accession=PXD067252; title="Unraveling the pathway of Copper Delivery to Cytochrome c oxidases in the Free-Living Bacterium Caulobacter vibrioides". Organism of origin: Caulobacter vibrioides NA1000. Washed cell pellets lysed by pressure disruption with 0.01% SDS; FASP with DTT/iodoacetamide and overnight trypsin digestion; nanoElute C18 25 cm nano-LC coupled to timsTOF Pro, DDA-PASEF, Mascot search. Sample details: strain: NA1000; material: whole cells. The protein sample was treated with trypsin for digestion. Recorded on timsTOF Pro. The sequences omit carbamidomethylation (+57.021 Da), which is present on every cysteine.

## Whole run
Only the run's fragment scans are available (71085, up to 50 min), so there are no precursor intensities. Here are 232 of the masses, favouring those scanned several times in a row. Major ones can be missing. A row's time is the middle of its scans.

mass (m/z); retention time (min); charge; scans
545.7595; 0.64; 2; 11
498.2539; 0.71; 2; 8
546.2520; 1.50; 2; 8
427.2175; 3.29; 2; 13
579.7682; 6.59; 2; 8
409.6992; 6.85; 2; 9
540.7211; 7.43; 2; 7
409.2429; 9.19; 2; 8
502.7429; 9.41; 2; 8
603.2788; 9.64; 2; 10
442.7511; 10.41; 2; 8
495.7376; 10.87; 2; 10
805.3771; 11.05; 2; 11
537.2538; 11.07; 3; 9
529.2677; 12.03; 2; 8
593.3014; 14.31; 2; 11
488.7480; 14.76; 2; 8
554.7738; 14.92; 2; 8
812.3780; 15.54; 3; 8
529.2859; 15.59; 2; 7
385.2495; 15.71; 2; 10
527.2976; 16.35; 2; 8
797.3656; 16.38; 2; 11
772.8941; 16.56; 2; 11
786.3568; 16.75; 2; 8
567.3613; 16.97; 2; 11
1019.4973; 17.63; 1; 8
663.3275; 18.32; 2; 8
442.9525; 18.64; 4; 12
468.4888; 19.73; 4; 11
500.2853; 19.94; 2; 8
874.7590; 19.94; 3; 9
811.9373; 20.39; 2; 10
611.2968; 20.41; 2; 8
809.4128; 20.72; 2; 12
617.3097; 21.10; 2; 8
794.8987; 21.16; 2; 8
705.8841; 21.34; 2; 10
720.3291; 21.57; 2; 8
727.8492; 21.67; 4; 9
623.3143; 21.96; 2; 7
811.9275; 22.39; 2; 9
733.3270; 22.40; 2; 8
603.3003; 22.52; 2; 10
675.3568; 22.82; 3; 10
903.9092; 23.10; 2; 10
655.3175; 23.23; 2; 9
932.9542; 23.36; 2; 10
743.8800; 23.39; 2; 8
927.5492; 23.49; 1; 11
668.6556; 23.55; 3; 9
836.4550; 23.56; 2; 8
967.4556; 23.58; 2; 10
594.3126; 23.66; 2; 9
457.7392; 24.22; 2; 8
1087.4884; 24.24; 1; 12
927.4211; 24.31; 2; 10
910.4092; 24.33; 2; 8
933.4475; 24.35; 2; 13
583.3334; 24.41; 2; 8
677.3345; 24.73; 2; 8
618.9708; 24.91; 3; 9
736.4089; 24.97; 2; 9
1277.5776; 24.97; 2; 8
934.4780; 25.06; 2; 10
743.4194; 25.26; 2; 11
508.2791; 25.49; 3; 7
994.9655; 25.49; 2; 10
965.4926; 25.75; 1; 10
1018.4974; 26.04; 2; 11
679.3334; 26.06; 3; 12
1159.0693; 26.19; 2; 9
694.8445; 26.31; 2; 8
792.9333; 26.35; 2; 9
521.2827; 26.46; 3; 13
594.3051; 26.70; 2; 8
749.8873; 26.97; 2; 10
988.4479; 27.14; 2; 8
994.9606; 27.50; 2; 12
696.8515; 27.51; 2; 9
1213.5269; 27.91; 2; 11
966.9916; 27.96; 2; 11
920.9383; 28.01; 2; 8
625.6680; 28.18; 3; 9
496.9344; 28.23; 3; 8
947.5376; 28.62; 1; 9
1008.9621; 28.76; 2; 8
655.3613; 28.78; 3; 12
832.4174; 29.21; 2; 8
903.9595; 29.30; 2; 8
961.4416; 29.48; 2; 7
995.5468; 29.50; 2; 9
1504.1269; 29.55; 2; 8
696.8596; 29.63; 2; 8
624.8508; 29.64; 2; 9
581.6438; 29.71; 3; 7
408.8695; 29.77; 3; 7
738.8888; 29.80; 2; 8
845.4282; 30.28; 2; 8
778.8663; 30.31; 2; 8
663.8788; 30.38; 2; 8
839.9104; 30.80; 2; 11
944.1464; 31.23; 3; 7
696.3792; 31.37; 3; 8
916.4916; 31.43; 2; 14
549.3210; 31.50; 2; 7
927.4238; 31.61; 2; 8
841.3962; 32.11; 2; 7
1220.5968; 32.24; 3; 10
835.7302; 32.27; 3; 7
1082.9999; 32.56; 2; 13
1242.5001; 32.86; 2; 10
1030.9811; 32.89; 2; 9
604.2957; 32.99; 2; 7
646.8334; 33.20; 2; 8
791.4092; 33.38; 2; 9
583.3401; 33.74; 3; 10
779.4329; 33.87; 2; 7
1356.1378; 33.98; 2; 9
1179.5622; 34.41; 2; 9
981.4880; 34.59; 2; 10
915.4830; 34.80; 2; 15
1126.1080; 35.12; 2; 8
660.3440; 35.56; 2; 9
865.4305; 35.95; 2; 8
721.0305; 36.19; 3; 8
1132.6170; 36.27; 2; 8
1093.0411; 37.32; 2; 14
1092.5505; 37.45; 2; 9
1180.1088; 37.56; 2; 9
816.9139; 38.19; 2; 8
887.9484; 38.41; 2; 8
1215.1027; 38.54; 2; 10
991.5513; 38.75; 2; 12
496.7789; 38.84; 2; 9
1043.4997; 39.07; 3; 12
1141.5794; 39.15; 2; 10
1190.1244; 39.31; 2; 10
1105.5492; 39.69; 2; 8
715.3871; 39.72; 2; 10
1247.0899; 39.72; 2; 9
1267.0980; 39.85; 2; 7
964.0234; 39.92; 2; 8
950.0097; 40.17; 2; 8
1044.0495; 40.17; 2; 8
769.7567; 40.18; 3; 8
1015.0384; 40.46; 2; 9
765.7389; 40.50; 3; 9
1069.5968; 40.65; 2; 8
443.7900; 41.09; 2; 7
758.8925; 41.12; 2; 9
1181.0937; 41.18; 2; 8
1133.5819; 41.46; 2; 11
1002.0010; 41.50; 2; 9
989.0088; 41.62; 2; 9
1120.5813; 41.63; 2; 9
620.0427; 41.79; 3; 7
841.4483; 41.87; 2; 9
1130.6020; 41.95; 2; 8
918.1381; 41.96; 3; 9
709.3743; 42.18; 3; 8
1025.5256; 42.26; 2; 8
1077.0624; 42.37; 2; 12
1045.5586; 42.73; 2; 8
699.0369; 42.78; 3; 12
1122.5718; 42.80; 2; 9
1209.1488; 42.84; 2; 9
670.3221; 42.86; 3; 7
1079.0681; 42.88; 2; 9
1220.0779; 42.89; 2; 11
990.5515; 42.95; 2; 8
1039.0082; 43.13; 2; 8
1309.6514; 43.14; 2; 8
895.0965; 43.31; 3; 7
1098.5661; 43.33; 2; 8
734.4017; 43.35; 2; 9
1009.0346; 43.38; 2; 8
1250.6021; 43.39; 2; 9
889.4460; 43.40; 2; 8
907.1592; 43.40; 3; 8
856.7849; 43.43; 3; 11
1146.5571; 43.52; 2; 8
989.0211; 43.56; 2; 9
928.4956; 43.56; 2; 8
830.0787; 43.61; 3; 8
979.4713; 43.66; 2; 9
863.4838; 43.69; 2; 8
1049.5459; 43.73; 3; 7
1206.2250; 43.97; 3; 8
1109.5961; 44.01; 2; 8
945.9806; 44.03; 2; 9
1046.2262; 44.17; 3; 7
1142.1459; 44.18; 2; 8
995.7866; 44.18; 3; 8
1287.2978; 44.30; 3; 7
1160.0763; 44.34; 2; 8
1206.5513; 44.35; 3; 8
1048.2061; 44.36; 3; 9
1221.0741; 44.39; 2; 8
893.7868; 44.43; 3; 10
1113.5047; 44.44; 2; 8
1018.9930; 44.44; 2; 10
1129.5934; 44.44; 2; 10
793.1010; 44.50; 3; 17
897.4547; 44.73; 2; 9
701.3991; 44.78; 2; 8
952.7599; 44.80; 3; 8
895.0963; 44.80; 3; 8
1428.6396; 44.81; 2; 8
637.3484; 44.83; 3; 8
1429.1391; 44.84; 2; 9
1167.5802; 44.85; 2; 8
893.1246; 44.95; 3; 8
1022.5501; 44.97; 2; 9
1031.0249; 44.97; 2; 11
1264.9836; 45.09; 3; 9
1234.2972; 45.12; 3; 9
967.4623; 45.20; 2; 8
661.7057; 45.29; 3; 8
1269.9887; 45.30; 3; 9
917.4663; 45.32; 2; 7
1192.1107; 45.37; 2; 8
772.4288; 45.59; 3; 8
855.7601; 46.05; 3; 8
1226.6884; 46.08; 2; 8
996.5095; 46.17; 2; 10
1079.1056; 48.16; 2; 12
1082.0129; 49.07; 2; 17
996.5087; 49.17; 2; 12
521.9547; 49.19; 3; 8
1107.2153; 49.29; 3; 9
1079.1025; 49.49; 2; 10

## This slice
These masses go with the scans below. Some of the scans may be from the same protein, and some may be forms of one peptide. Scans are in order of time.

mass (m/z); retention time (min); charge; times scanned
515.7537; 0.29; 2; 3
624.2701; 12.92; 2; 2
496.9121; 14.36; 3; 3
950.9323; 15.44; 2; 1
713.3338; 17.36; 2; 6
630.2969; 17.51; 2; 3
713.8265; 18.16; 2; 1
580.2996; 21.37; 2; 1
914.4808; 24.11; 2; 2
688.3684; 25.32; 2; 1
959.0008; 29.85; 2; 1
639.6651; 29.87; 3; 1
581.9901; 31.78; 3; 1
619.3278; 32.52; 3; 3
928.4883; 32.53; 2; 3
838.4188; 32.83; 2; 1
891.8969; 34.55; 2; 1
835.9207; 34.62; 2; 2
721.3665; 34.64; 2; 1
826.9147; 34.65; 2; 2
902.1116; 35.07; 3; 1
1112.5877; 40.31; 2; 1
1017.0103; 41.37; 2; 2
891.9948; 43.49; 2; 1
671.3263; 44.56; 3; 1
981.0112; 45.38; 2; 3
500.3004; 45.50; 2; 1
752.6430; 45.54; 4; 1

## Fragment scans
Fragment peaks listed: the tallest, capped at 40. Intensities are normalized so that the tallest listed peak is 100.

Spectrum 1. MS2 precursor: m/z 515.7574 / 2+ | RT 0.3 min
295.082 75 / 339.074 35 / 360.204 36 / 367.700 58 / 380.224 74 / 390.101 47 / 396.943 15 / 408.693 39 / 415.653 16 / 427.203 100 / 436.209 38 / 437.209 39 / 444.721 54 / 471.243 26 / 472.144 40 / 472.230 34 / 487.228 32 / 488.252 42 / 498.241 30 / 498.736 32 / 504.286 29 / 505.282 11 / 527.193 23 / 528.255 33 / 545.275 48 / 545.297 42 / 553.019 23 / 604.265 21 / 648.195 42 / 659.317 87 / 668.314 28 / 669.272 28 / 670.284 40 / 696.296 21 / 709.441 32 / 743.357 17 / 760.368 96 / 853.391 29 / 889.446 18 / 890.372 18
Sequence: AAQTNGQQGR [0.99]
Peak identities: y3 (360.204); y4 (488.252); y5 (545.275); y6 (659.317); y7 (760.368); y8++ (444.721); y5-NH3 (528.255); y7-NH3 (743.357); y8-NH3++ (436.209)

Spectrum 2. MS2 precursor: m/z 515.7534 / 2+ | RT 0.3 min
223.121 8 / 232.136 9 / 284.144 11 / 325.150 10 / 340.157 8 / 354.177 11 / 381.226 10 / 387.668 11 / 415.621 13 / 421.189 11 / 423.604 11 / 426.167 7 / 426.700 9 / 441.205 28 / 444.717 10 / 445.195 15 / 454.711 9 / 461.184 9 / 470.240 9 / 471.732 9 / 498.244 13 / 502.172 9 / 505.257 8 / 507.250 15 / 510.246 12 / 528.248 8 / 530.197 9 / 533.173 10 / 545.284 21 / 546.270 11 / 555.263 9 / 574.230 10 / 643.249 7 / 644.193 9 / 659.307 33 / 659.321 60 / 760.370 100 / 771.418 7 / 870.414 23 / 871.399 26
The same precursor as scan 1 and at about the same time. Shared peaks include that scan's y5, y6, y7 and y8++.
Sequence: AAQTNGQQGR [0.90]
Peak identities: y5 (545.284); y6 (659.321); y7 (760.370); y8++ (444.717); y5-NH3 (528.248); y8-H2O (870.414); y8-NH3 (871.399); y9-NH3++ (471.732); b4-H2O (354.177); prec-NH3++ (507.250)

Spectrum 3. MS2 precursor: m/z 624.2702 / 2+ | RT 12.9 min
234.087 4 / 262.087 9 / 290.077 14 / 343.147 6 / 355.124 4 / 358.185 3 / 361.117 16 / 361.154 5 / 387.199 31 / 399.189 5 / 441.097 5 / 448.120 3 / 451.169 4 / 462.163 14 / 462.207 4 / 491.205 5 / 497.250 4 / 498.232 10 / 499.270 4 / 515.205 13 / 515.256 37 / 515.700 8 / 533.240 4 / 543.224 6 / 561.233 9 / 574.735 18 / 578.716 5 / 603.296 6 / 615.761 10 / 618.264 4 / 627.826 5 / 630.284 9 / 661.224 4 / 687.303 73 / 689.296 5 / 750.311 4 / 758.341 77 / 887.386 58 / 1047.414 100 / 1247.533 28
Sequence: VTCEAGDQPDR [0.99]
Peak identities: y3 (387.199); y4 (515.256); y5 (630.284); y6 (687.303); y7 (758.341); y8 (887.386); y9 (1047.414); y10++ (574.735); b3 (361.154); b5 (561.233); y4-H2O (497.250); y4-NH3 (498.232); y9-H2O++ (515.205); y9-NH3++ (515.700); b3-H2O (343.147); b5-H2O (543.224); a5 (533.240); prec-NH3++ (615.761); prec (1247.533); int(TC) (262.087); int(CEA) (361.117); int(TCEA) (462.163)

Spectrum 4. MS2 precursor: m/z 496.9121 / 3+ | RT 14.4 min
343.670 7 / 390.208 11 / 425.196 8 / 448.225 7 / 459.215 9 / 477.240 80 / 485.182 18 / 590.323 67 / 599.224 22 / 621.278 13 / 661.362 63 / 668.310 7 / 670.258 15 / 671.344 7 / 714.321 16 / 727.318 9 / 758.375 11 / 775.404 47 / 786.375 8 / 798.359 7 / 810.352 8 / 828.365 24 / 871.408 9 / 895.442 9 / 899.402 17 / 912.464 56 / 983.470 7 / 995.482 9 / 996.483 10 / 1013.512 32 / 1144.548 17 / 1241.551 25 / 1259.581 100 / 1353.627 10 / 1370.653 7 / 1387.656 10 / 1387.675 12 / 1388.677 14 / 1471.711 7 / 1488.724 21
Sequence: TKDMTHNAISNTR [0.99]
Peak identities: y3 (390.208); y4 (477.240); y5 (590.323); y6 (661.362); y7 (775.404); y8 (912.464); y9 (1013.512); y10 (1144.548); y11 (1259.581); y12 (1387.675); b6 (714.321); b7 (828.365); b8 (899.402); y7-NH3 (758.375); y8-NH3 (895.442); y8-NH3++ (448.225); y9-NH3 (996.483); y12-NH3 (1370.653); b7-H2O (810.352); a8 (871.408); prec (1488.724); int(DMTH) (485.182); y12 isotope (1388.677)

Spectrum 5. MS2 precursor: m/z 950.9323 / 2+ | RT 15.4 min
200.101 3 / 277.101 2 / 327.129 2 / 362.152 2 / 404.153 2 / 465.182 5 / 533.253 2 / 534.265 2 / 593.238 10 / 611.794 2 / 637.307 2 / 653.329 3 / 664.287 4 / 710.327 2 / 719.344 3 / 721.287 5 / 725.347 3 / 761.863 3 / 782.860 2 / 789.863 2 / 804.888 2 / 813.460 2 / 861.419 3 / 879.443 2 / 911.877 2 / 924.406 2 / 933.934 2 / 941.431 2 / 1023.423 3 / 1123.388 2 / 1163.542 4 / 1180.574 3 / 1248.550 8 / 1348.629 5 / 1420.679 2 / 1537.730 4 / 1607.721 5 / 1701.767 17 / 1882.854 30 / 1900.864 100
Sequence: QAPAERPQSSGAGAGATSEE [0.90]
Peak identities: y2 (277.101); y4 (465.182); y6 (593.238); y7 (664.287); y8 (721.287); y12 (1023.423); y14 (1248.550); y18 (1701.767); b2 (200.101); b6 (653.329); b12 (1180.574); b17 (1537.730); b8-NH3 (861.419); b12-NH3 (1163.542); b15-NH3 (1348.629); b16-NH3++ (710.327); b18-NH3 (1607.721); prec (1900.864)

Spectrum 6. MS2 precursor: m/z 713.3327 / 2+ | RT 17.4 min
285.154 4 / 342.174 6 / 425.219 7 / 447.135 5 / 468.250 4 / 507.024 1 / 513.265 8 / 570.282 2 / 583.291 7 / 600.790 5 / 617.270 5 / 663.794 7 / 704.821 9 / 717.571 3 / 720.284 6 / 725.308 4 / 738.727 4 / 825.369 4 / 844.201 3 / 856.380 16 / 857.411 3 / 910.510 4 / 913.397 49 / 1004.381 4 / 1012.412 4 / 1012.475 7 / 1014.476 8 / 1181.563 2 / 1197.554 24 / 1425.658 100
Sequence: VEGQVGGSEGTSYR [0.99]
Peak identities: y3 (425.219); y5 (583.291); y8 (856.380); y9 (913.397); y10 (1012.475); y12 (1197.554); y13++ (663.794); b5 (513.265); b6 (570.282); b9-H2O (825.369); prec-NH3++ (704.821); prec (1425.658); int(GQV) (285.154); int(GQVG) (342.174)

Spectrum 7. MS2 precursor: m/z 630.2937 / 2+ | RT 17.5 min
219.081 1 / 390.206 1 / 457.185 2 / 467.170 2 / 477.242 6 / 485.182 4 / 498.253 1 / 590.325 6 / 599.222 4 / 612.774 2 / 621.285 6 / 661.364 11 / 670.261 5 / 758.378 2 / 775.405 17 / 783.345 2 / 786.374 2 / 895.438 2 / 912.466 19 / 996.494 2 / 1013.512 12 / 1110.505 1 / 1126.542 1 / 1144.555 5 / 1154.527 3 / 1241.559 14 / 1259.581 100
Compared with scan 4, the neutral mass is about 229.14 Da lighter. Recurring here: that scan's y3, y4, y5, y6, y7, y8, y9 and y10. Moved by the same mass: scan 4's b6 to 485.182 (b4 here), b7 to 599.222 (b5 here), b8 to 670.261 (b6 here).
Sequence: DMTHNAISNTR [0.99]
Peak identities: y3 (390.206); y4 (477.242); y5 (590.325); y6 (661.364); y7 (775.405); y8 (912.466); y9 (1013.512); y10 (1144.555); b4 (485.182); b5 (599.222); b6 (670.261); b7 (783.345); y7-NH3 (758.378); y8-NH3 (895.438); y9-NH3 (996.494); y9-H2O++ (498.253); y10-H2O (1126.542); b4-H2O (467.170); a2 (219.081); a4 (457.185); prec-H2O++ (621.285); prec (1259.581)

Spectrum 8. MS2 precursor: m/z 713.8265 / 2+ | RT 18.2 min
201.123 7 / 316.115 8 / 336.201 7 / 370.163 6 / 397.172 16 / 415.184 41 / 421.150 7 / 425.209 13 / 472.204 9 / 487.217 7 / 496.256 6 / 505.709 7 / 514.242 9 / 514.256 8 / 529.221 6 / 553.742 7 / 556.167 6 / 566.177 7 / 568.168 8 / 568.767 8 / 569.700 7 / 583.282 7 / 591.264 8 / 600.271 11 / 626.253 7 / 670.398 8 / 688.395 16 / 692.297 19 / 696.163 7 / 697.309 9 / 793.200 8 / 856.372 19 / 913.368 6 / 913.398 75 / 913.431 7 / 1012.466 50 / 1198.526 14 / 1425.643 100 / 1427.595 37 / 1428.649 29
Relative to scan 6, this peptide measures about 0.99 Da heavier. The peaks in common include that scan's y3, y5, y8, y9 and y10. Moved by the same mass: that scan's b5 to 514.256, y12 to 1198.526.
Sequence: VEGQ[Deamidated]VGGSEGTSYR [0.85]; alternatively something unlisted [0.15]
Peak identities: y3 (425.209); y5 (583.282); y8 (856.372); y9 (913.398); y10 (1012.466); y12 (1198.526); b4 (415.184); b5 (514.256); y12-NH3++ (591.264); b4-H2O (397.172); b8-H2O (697.309); a2 (201.123); int(EGQ[Deamidated]) (316.115)

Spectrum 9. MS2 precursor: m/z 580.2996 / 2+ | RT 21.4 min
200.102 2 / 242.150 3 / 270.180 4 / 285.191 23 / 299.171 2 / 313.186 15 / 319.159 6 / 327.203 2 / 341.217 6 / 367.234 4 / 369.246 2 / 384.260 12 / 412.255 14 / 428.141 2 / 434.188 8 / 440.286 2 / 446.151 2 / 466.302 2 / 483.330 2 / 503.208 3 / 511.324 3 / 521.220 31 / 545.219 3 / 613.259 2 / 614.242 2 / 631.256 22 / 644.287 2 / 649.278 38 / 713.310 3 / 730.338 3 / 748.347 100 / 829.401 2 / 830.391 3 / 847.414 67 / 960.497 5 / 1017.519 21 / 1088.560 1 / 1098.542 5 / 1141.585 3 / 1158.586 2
Sequence: AAGLVVQSDDGK [0.99]
Peak identities: y3 (319.159); y4 (434.188); y5 (521.220); y6 (649.278); y7 (748.347); y8 (847.414); y9 (960.497); y10 (1017.519); y11 (1088.560); b3 (200.102); b4 (313.186); b5 (412.255); b6 (511.324); y5-H2O (503.208); y7-H2O (730.338); y8-H2O (829.401); y8-NH3 (830.391); a4 (285.191); a5 (384.260); a6 (483.330); int(AGL) (242.150); int(GLV) (270.180); int(VVQ) (327.203); int(AGLV) (341.217); int(GLVV) (369.246); int(LVVQ) (440.286); int(QSDD) (446.151)

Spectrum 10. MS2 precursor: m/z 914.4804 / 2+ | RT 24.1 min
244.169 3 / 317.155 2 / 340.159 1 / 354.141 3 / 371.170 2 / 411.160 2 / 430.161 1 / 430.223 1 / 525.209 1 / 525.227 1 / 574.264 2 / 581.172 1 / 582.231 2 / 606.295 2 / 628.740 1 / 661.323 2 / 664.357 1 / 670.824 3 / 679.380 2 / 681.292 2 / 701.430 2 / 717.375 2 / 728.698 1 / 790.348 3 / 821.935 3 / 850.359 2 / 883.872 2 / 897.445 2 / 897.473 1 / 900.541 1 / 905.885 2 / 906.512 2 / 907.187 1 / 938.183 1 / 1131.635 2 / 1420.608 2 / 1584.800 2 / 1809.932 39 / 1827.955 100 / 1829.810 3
Sequence: QGGQGNGVGSSVVTEVKPK [0.60]; alternatively something unlisted [0.40]
Peak identities: y2 (244.169); y6 (701.430); y17++ (821.935); b4 (371.170); b17 (1584.800); b4-NH3 (354.141); b5-NH3 (411.160); b6-NH3 (525.209); b7-NH3 (582.231); b8-NH3 (681.292); prec (1827.955)

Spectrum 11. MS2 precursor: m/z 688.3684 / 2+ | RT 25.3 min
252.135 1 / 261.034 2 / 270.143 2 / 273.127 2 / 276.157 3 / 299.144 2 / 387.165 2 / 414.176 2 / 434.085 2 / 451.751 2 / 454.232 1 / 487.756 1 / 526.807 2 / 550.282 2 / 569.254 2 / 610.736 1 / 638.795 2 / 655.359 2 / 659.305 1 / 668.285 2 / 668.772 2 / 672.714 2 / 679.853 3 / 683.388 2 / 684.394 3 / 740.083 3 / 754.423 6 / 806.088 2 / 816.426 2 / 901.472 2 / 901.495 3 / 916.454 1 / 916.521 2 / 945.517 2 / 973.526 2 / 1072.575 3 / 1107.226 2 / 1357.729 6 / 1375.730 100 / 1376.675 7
Sequence: RLNEAVAFAQEK [0.90]
Peak identities: y2 (276.157); b6 (683.388); b7 (754.423); b8 (901.495); y9-H2O++ (487.756); prec-NH3++ (679.853); prec (1375.730)

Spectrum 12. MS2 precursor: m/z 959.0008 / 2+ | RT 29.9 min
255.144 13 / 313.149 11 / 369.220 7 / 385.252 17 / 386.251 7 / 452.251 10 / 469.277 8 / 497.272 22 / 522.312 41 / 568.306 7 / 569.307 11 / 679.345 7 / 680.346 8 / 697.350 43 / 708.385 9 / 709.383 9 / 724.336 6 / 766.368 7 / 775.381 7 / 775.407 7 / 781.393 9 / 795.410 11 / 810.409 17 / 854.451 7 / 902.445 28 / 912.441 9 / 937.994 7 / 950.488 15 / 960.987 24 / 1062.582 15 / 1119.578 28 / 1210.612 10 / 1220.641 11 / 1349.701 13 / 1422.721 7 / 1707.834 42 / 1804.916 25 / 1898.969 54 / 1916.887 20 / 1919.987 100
Sequence: LPSAGAAETGGPLSGEHPLR [0.90]
Peak identities: y3 (385.252); y4 (522.312); y6 (708.385); y7 (795.410); y10 (1062.582); y11 (1119.578); y12 (1220.641); y13 (1349.701); y17++ (810.409); y19++ (902.445); b4 (369.220); b6 (497.272); b7 (568.306); b8 (697.350); b11 (912.441); y16-NH3++ (766.368); b8-H2O (679.345); a6 (469.277); prec-NH3++ (950.488); int(PSAG) (313.149)

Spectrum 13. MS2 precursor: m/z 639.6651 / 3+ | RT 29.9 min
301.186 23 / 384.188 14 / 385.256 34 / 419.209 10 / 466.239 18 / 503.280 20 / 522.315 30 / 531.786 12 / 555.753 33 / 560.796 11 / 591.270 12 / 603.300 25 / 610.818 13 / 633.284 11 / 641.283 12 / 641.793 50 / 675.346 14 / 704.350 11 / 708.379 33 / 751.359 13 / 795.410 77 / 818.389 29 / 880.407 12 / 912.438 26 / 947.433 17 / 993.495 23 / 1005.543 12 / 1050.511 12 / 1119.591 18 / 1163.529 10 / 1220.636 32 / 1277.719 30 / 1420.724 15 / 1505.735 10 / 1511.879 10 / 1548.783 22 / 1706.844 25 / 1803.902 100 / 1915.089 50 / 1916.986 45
Same neutral mass as scan 12, in a different charge state and at about the same time. Recurring here: that scan's b11, y3, y4, y6, y7, y11 and y12.
Sequence: LPSAGAAETGGPLSGEHPLR [0.99]
Peak identities: y3 (385.256); y4 (522.315); y6 (708.379); y7 (795.410); y9 (1005.543); y9++ (503.280); y10++ (531.786); y11 (1119.591); y12 (1220.636); y12++ (610.818); y13++ (675.346); y14 (1420.724); y16 (1548.783); y18 (1706.844); y19 (1803.902); b11 (912.438); prec (1916.986); int(PSAGA) (384.188)

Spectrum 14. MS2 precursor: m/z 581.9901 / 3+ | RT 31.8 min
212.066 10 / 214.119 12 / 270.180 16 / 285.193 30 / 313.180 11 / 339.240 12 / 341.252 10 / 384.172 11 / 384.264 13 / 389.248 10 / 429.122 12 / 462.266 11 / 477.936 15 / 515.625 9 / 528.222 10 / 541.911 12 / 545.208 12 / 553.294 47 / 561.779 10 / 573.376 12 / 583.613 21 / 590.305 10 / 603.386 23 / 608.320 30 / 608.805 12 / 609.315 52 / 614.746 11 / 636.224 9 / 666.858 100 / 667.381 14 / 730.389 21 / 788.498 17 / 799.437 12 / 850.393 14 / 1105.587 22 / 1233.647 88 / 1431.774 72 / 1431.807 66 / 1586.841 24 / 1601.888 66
Against scan 9, the neutral mass is about 584.36 Da heavier. Shifted by that mass: scan 9's y5 to 1105.587 (y10 here), y6 to 1233.647 (y11 here), y8 to 1431.774 (y13 here), y10 to 1601.888 (y15 here).
Sequence: AAGLVVQSDDGKTITLR [0.99]
Peak identities: y3 (389.248); y5 (603.386); y7 (788.498); y10 (1105.587); y10++ (553.294); y11 (1233.647); y12++ (666.858); y13 (1431.774); y14+++ (515.625); y15 (1601.888); y11-H2O++ (608.320); y11-NH3++ (608.805); int(GLV) (270.180)

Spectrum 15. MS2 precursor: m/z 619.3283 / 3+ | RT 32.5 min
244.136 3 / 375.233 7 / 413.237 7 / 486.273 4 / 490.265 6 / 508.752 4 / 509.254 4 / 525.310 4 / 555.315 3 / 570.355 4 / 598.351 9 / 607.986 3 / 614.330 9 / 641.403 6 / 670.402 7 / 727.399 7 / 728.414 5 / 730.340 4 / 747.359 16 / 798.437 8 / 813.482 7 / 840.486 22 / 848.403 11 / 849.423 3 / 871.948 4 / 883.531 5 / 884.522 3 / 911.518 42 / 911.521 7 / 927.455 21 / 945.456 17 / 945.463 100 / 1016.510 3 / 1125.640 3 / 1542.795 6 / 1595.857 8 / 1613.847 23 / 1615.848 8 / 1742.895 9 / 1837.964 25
Sequence: IEAGKLDIAPTQEDLSR [0.99]
Peak identities: y3 (375.233); y4 (490.265); y6 (747.359); y7 (848.403); y8 (945.463); y9 (1016.510); y9++ (508.752); y14 (1542.795); y15 (1613.847); y16 (1742.895); y16++ (871.948); b7 (727.399); b8 (840.486); b9 (911.521); b11++ (555.315); y2-H2O (244.136); y6-NH3 (730.340); y8-H2O (927.455); y15-H2O (1595.857); y15-H2O++ (798.437); int(LDIA) (413.237); y9++ isotope (509.254)

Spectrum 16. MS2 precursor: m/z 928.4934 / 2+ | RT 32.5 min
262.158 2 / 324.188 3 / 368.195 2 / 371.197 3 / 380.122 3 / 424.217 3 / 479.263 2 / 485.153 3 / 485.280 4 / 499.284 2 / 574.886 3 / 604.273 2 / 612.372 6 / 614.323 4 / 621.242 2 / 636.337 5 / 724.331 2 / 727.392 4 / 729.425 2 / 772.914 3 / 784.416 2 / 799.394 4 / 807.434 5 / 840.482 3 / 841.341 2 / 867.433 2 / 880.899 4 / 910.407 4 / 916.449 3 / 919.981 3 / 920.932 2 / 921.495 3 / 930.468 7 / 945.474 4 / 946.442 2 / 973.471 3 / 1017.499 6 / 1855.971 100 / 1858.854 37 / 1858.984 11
The same neutral mass as scan 15, at another charge and at about the same time. Shared peaks include scan 15's b7, b8 and y8.
Sequence: IEAGKLDIAPTQEDLSR [0.90]
Peak identities: y8 (945.474); y15++ (807.434); b4 (371.197); b5 (499.284); b6 (612.372); b7 (727.392); b8 (840.482); prec-NH3++ (919.981); prec (1855.971)

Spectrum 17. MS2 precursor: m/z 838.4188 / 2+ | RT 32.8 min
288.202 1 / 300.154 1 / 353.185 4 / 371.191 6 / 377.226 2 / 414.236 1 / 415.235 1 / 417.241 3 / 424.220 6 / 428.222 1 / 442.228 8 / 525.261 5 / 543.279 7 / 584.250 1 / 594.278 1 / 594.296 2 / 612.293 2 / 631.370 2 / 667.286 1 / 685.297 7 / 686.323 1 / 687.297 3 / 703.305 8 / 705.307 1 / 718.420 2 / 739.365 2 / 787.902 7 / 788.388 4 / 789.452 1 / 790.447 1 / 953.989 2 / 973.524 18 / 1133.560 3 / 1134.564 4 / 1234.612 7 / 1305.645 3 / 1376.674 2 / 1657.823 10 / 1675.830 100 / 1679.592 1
Sequence: TPTAATCPSASTIEIR [0.99]
Peak identities: y2 (288.202); y3 (417.241); y5 (631.370); y6 (718.420); y7 (789.452); y9 (973.524); y10 (1133.560); y11 (1234.612); y12 (1305.645); y13 (1376.674); y14++ (739.365); y15++ (787.902); b3 (300.154); b4 (371.191); b5 (442.228); b6 (543.279); b7 (703.305); b4-H2O (353.185); b5-H2O (424.220); b6-H2O (525.261); b7-H2O (685.297); a5 (414.236); prec (1675.830); y10 isotope (1134.564)

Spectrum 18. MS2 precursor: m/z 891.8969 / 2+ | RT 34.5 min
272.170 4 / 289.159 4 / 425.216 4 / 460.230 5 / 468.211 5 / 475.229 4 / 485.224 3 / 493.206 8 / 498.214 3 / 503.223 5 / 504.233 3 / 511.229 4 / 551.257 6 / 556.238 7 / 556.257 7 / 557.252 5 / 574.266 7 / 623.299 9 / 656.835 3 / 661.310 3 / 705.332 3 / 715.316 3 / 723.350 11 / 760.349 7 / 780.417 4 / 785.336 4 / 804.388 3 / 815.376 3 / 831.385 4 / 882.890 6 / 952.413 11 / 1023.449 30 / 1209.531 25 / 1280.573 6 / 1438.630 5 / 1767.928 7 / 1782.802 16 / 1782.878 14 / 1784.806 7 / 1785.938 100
Sequence: AAMAGTAWANDTAFDNR [0.99]
Peak identities: y2 (289.159); y4 (551.257); y6 (723.350); y8 (952.413); y9 (1023.449); y10 (1209.531); y11 (1280.573); y13 (1438.630); b6 (503.223); b7 (574.266); b8 (760.349); b9 (831.385); y6-H2O (705.332); b6-H2O (485.224); b7-H2O (556.257); prec-H2O++ (882.890)

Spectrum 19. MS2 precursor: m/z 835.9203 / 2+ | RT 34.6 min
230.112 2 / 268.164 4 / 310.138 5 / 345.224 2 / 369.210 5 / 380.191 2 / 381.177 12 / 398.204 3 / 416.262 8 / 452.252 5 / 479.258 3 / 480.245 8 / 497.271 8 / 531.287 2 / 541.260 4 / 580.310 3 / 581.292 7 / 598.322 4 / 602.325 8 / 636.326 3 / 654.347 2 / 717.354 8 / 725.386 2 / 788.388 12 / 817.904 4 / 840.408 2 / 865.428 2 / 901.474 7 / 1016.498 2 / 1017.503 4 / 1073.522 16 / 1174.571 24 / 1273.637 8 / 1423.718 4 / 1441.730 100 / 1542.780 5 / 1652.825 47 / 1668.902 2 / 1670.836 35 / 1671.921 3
Sequence: QTPAVTGDLADADALGR [0.99]
Peak identities: y3 (345.224); y4 (416.262); y5 (531.287); y6 (602.325); y7 (717.354); y8 (788.388); y9 (901.474); y10 (1016.498); y11 (1073.522); y12 (1174.571); y13 (1273.637); y15 (1441.730); y16 (1542.780); b2 (230.112); b4 (398.204); b5 (497.271); b6 (598.322); y15-H2O (1423.718); b3-NH3 (310.138); b4-H2O (380.191); b4-NH3 (381.177); b5-H2O (479.258); b5-NH3 (480.245); b6-H2O (580.310); b6-NH3 (581.292); prec (1670.836); int(PAV) (268.164); int(TPAV) (369.210); int(PAVTGD) (541.260)

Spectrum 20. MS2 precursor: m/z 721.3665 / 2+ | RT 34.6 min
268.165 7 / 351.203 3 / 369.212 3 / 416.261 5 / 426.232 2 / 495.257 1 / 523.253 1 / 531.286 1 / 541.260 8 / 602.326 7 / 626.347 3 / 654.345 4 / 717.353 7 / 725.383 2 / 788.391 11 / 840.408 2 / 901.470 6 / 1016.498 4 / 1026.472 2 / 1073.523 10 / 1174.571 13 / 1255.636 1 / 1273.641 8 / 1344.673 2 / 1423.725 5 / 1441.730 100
Relative to scan 19, the neutral mass is about 229.11 Da lighter. The peaks in common include that scan's y6, y7, y8, y9, y10, y11, y12 and y13. Shifted by that mass: that scan's b5 to 268.165 (b3 here), b6 to 369.212 (b4 here).
Sequence: PAVTGDLADADALGR [0.99]
Peak identities: y4 (416.261); y5 (531.286); y6 (602.326); y7 (717.353); y8 (788.391); y9 (901.470); y10 (1016.498); y11 (1073.523); y12 (1174.571); y13 (1273.641); y14 (1344.673); b3 (268.165); b4 (369.212); b5 (426.232); b6 (541.260); b7 (654.345); b8 (725.383); b9 (840.408); b11 (1026.472); y13-H2O (1255.636); b4-H2O (351.203); b6-H2O (523.253); a7 (626.347); prec (1441.730)

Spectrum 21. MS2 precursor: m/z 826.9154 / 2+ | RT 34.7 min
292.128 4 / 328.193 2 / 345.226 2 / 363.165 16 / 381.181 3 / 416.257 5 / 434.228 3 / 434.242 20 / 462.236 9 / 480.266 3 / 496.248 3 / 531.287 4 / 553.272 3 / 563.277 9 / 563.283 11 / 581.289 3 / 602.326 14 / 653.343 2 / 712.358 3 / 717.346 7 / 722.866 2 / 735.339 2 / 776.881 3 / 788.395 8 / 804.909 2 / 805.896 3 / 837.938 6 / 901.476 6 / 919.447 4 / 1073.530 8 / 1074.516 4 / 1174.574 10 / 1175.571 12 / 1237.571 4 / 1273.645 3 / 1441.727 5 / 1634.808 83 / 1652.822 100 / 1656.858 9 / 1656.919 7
Compared with scan 19, this peptide measures about 18.01 Da lighter. The peaks in common include scan 19's y6, y7, y8, y9, y11, y12, y13 and y15.
Sequence: QT[Dehydrated]PAVTGDLADADALGR [0.85]; alternatively something unlisted [0.15]
Peak identities: y3 (345.226); y4 (416.257); y5 (531.287); y6 (602.326); y7 (717.346); y8 (788.395); y9 (901.476); y11 (1073.530); y12 (1174.574); y13 (1273.645); y15 (1441.727); b13 (1237.571); y3-NH3 (328.193); y15-H2O++ (712.358); b3-NH3 (292.128); b4-NH3 (363.165); b5-NH3 (462.236); b6-NH3 (563.283); b8-NH3 (735.339); b10-NH3 (919.447); prec (1652.822); y12 isotope (1175.571)

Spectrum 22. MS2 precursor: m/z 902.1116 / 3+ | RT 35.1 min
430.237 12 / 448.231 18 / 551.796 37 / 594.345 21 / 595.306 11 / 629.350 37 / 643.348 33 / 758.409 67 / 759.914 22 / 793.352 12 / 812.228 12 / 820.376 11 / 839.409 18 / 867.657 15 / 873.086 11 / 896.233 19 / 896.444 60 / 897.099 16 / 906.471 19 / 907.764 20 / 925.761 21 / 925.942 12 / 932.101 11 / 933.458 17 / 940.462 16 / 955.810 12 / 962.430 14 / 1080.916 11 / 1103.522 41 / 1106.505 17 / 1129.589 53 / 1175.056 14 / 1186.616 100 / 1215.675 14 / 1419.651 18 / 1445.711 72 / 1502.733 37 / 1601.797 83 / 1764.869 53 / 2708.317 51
Sequence: IMLHVHQNGVGVCGVYTYEVAETK [0.90]
Peak identities: y7 (839.409); y8 (940.462); y9 (1103.522); y12 (1419.651); b5 (594.345); b7++ (430.237); b10 (1129.589); b11 (1186.616); b12++ (643.348); b13 (1445.711); b14 (1502.733); b15 (1601.797); b16 (1764.869); b17++ (933.458); prec-NH3+++ (896.444)

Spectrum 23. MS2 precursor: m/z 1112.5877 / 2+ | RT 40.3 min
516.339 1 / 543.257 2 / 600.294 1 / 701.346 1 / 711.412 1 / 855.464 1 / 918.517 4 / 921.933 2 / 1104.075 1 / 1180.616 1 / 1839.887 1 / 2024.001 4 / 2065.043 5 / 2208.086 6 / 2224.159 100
Sequence: no peptide assigned

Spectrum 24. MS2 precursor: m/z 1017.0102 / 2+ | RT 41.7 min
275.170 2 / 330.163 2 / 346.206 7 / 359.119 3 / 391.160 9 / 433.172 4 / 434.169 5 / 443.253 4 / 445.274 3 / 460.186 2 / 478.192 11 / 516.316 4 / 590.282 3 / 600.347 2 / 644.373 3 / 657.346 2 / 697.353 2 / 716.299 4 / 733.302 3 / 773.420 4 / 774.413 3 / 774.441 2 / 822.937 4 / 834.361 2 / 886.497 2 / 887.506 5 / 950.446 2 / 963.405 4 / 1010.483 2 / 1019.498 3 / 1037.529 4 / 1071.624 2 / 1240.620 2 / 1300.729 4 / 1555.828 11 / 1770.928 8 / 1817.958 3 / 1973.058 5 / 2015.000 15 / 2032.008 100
Sequence: FDQSPSATEALLQ[Deamidated]QAVAAGK [0.95]
Peak identities: y3 (275.170); y4 (346.206); y5 (445.274); y6 (516.316); y7 (644.373); y8 (773.420); y9 (886.497); y13 (1300.729); y16 (1555.828); y18 (1770.928); b3 (391.160); b4 (478.192); b7 (733.302); b8 (834.361); b9 (963.405); b4-H2O (460.186); b7-NH3 (716.299)

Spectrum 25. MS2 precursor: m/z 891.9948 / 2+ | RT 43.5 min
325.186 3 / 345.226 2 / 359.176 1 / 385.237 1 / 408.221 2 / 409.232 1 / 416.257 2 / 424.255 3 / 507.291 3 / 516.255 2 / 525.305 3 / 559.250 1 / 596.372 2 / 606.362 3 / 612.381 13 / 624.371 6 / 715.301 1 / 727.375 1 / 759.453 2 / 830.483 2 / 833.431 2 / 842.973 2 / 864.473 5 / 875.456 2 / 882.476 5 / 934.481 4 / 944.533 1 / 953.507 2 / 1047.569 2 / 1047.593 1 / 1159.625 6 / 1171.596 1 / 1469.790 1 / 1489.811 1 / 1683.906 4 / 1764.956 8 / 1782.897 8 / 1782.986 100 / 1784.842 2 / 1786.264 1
Sequence: VPVQTVNTNAFPVAGIR [0.99]
Peak identities: y3 (345.226); y4 (416.257); y6 (612.381); y7 (759.453); y8 (830.483); y9 (944.533); y11 (1159.625); y16 (1683.906); b4 (424.255); b5 (525.305); b6 (624.371); b9 (953.507); b11 (1171.596); y14-H2O (1469.790); b5-H2O (507.291); b6-H2O (606.362); a6 (596.372); prec (1782.986); int(PVQ) (325.186)

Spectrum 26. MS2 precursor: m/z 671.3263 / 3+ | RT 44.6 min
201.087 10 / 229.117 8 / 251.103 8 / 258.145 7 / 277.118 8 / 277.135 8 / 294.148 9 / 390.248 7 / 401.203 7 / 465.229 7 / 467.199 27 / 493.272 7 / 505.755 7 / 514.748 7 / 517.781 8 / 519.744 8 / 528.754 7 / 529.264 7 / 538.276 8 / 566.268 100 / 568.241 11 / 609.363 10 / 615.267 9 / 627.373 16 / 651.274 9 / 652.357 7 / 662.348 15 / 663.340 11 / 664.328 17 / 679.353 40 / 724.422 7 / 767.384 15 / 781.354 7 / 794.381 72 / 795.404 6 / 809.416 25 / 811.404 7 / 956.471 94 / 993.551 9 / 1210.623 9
Sequence: HGNTGVLDYVFEQYLEK [0.90]
Peak identities: y7 (956.471); b5 (467.199); b6 (566.268); b7 (679.353); b8 (794.381); b10++ (528.754); y2-H2O (258.145); y5-H2O (662.348); y5-NH3 (663.340); a6 (538.276); int(LD) (229.117); int(FE) (277.118); int(FEQY) (568.241)

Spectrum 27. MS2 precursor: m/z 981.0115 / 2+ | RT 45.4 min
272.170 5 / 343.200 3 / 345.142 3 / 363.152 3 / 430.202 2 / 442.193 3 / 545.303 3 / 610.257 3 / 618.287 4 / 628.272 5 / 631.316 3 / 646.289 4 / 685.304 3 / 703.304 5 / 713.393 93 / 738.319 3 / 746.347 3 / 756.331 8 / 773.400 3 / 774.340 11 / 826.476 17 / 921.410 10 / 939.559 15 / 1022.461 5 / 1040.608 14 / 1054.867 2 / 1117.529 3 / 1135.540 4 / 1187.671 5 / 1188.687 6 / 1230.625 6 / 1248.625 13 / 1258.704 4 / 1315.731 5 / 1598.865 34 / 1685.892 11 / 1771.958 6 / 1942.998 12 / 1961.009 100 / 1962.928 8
Sequence: STSSPWGAFTLIPATTAPR [0.99]
Peak identities: y2 (272.170); y5 (545.303); y7 (713.393); y8 (826.476); y9 (939.559); y10 (1040.608); y11 (1187.671); y12 (1258.704); y13 (1315.731); y15 (1598.865); y16 (1685.892); b4 (363.152); b6 (646.289); b7 (703.304); b8 (774.340); b9 (921.410); b10 (1022.461); b11 (1135.540); b12 (1248.625); b4-H2O (345.142); b5-H2O (442.193); b6-H2O (628.272); b8-H2O (756.331); b11-H2O (1117.529); b12-H2O (1230.625); a6 (618.287); a8 (746.347); prec (1961.009)

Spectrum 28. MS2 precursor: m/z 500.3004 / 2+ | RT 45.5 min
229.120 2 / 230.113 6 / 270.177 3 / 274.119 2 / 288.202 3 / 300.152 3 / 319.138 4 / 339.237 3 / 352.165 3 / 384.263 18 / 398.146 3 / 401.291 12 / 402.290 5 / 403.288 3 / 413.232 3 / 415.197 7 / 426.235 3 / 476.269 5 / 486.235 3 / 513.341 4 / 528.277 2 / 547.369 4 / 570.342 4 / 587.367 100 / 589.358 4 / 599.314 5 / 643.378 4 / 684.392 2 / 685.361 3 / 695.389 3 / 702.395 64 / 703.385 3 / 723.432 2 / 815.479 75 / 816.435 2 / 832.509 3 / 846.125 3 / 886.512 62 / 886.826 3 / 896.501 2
Sequence: IALDWLLR [0.99]
Peak identities: y2 (288.202); y3 (401.291); y4 (587.367); y5 (702.395); y6 (815.479); y7 (886.512); b4 (413.232); b5 (599.314); y3-NH3 (384.263); y4-NH3 (570.342); y5-H2O (684.392); y5-NH3 (685.361); int(LD) (229.120); int(ALD) (300.152); int(LDW) (415.197); int(ALDW) (486.235)

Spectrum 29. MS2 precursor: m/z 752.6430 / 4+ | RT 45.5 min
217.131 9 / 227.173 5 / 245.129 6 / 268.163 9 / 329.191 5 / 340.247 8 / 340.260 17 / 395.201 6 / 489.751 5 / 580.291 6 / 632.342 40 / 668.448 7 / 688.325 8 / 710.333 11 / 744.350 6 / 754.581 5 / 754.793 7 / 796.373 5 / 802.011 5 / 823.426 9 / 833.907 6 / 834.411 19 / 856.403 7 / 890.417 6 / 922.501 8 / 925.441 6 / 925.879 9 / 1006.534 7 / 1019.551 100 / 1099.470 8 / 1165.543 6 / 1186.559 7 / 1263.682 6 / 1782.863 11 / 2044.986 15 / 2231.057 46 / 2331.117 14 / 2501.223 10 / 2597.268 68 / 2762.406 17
Sequence: LILAPAVVADYVAAHECAHLIEANHGPR [0.90]
Peak identities: y3 (329.191); y5 (580.291); y9 (1006.534); y15++ (856.403); y16 (1782.863); y18 (2044.986); y20 (2231.057); y20+++ (744.350); y21++ (1165.543); y24 (2597.268); b2 (227.173); b3 (340.260); int(PAV) (268.163)

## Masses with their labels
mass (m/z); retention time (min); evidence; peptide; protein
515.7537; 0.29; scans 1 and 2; AAQTNGQQGR; histidine kinase (A0A0H3C5H6)
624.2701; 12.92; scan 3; VTCEAGDQPDR; histidine kinase (A0A0H3C5H6)
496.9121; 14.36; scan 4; TKDMTHNAISNTR; TonB-dependent outer membrane receptor (A0A0H3C8G9)
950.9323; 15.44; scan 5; QAPAERPQSSGAGAGATSEE; TonB-dependent outer membrane receptor (A0A0H3C8G9)
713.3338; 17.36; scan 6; VEGQVGGSEGTSYR; TonB-dependent outer membrane receptor (A0A0H3C8G9)
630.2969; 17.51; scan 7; DMTHNAISNTR; TonB-dependent outer membrane receptor (A0A0H3C8G9)
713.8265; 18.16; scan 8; VEGQ[Deamidated]VGGSEGTSYR; TonB-dependent outer membrane receptor (A0A0H3C8G9)
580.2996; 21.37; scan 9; AAGLVVQSDDGK; TonB-dependent outer membrane receptor (A0A0H3C8G9)
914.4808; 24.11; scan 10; QGGQGNGVGSSVVTEVKPK (uncertain); clpS, if the peptide is right
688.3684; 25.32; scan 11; RLNEAVAFAQEK; Zinc metalloprotease (A0A0H3C5H5)
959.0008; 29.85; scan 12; LPSAGAAETGGPLSGEHPLR; histidine kinase (A0A0H3C5H6)
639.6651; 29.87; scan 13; LPSAGAAETGGPLSGEHPLR; histidine kinase (A0A0H3C5H6)
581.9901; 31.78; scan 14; AAGLVVQSDDGKTITLR; TonB-dependent outer membrane receptor (A0A0H3C8G9)
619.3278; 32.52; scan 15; IEAGKLDIAPTQEDLSR; histidine kinase (A0A0H3C5H6)
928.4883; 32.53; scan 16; IEAGKLDIAPTQEDLSR; histidine kinase (A0A0H3C5H6)
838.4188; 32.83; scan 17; TPTAATCPSASTIEIR; TonB-dependent outer membrane receptor (A0A0H3C8G9)
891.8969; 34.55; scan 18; AAMAGTAWANDTAFDNR; TonB-dependent outer membrane receptor (A0A0H3C8G9)
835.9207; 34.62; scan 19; QTPAVTGDLADADALGR; TonB-dependent outer membrane receptor (A0A0H3C8G9)
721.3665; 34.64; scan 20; PAVTGDLADADALGR; TonB-dependent outer membrane receptor (A0A0H3C8G9)
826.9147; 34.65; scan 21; QT[Dehydrated]PAVTGDLADADALGR; TonB-dependent outer membrane receptor (A0A0H3C8G9)
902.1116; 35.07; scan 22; IMLHVHQNGVGVCGVYTYEVAETK; clpS
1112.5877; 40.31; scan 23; unknown; -
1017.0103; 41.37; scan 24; FDQSPSATEALLQ[Deamidated]QAVAAGK; TonB-dependent outer membrane receptor (A0A0H3C8G9)
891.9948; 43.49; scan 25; VPVQTVNTNAFPVAGIR; TonB-dependent outer membrane receptor (A0A0H3C8G9)
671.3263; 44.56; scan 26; HGNTGVLDYVFEQYLEK; ctpA
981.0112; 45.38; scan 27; STSSPWGAFTLIPATTAPR; TonB-dependent outer membrane receptor (A0A0H3C8G9)
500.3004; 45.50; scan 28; IALDWLLR; TonB-dependent outer membrane receptor (A0A0H3C8G9)
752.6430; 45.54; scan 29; LILAPAVVADYVAAHECAHLIEANHGPR; Zinc metalloprotease (A0A0H3C5H5)

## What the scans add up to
- Scans 1, 2, 3, 12, 13, 15 and 16: 4 peptides of histidine kinase (CCNA_00760, A0A0H3C5H6). These scans cover residues 176-185, 262-278, 341-351 and 429-448 of its 566 residues.
- Scans 4, 5, 6, 7, 8, 9, 14, 17, 18, 19, 20, 21, 24, 25, 27 and 28: 14 peptides of TonB-dependent outer membrane receptor (CCNA_01034, A0A0H3C8G9). These scans cover residues 69-85, 89-125, 231-247, 282-295, 340-375, 568-580, 802-817, 873-880 and 949-968 of its 1094 residues.
- Scans 11 and 29: 2 peptides of Zinc metalloprotease (CCNA_00251, A0A0H3C5H5). These scans cover residues 53-64 and 181-208 of its 239 residues.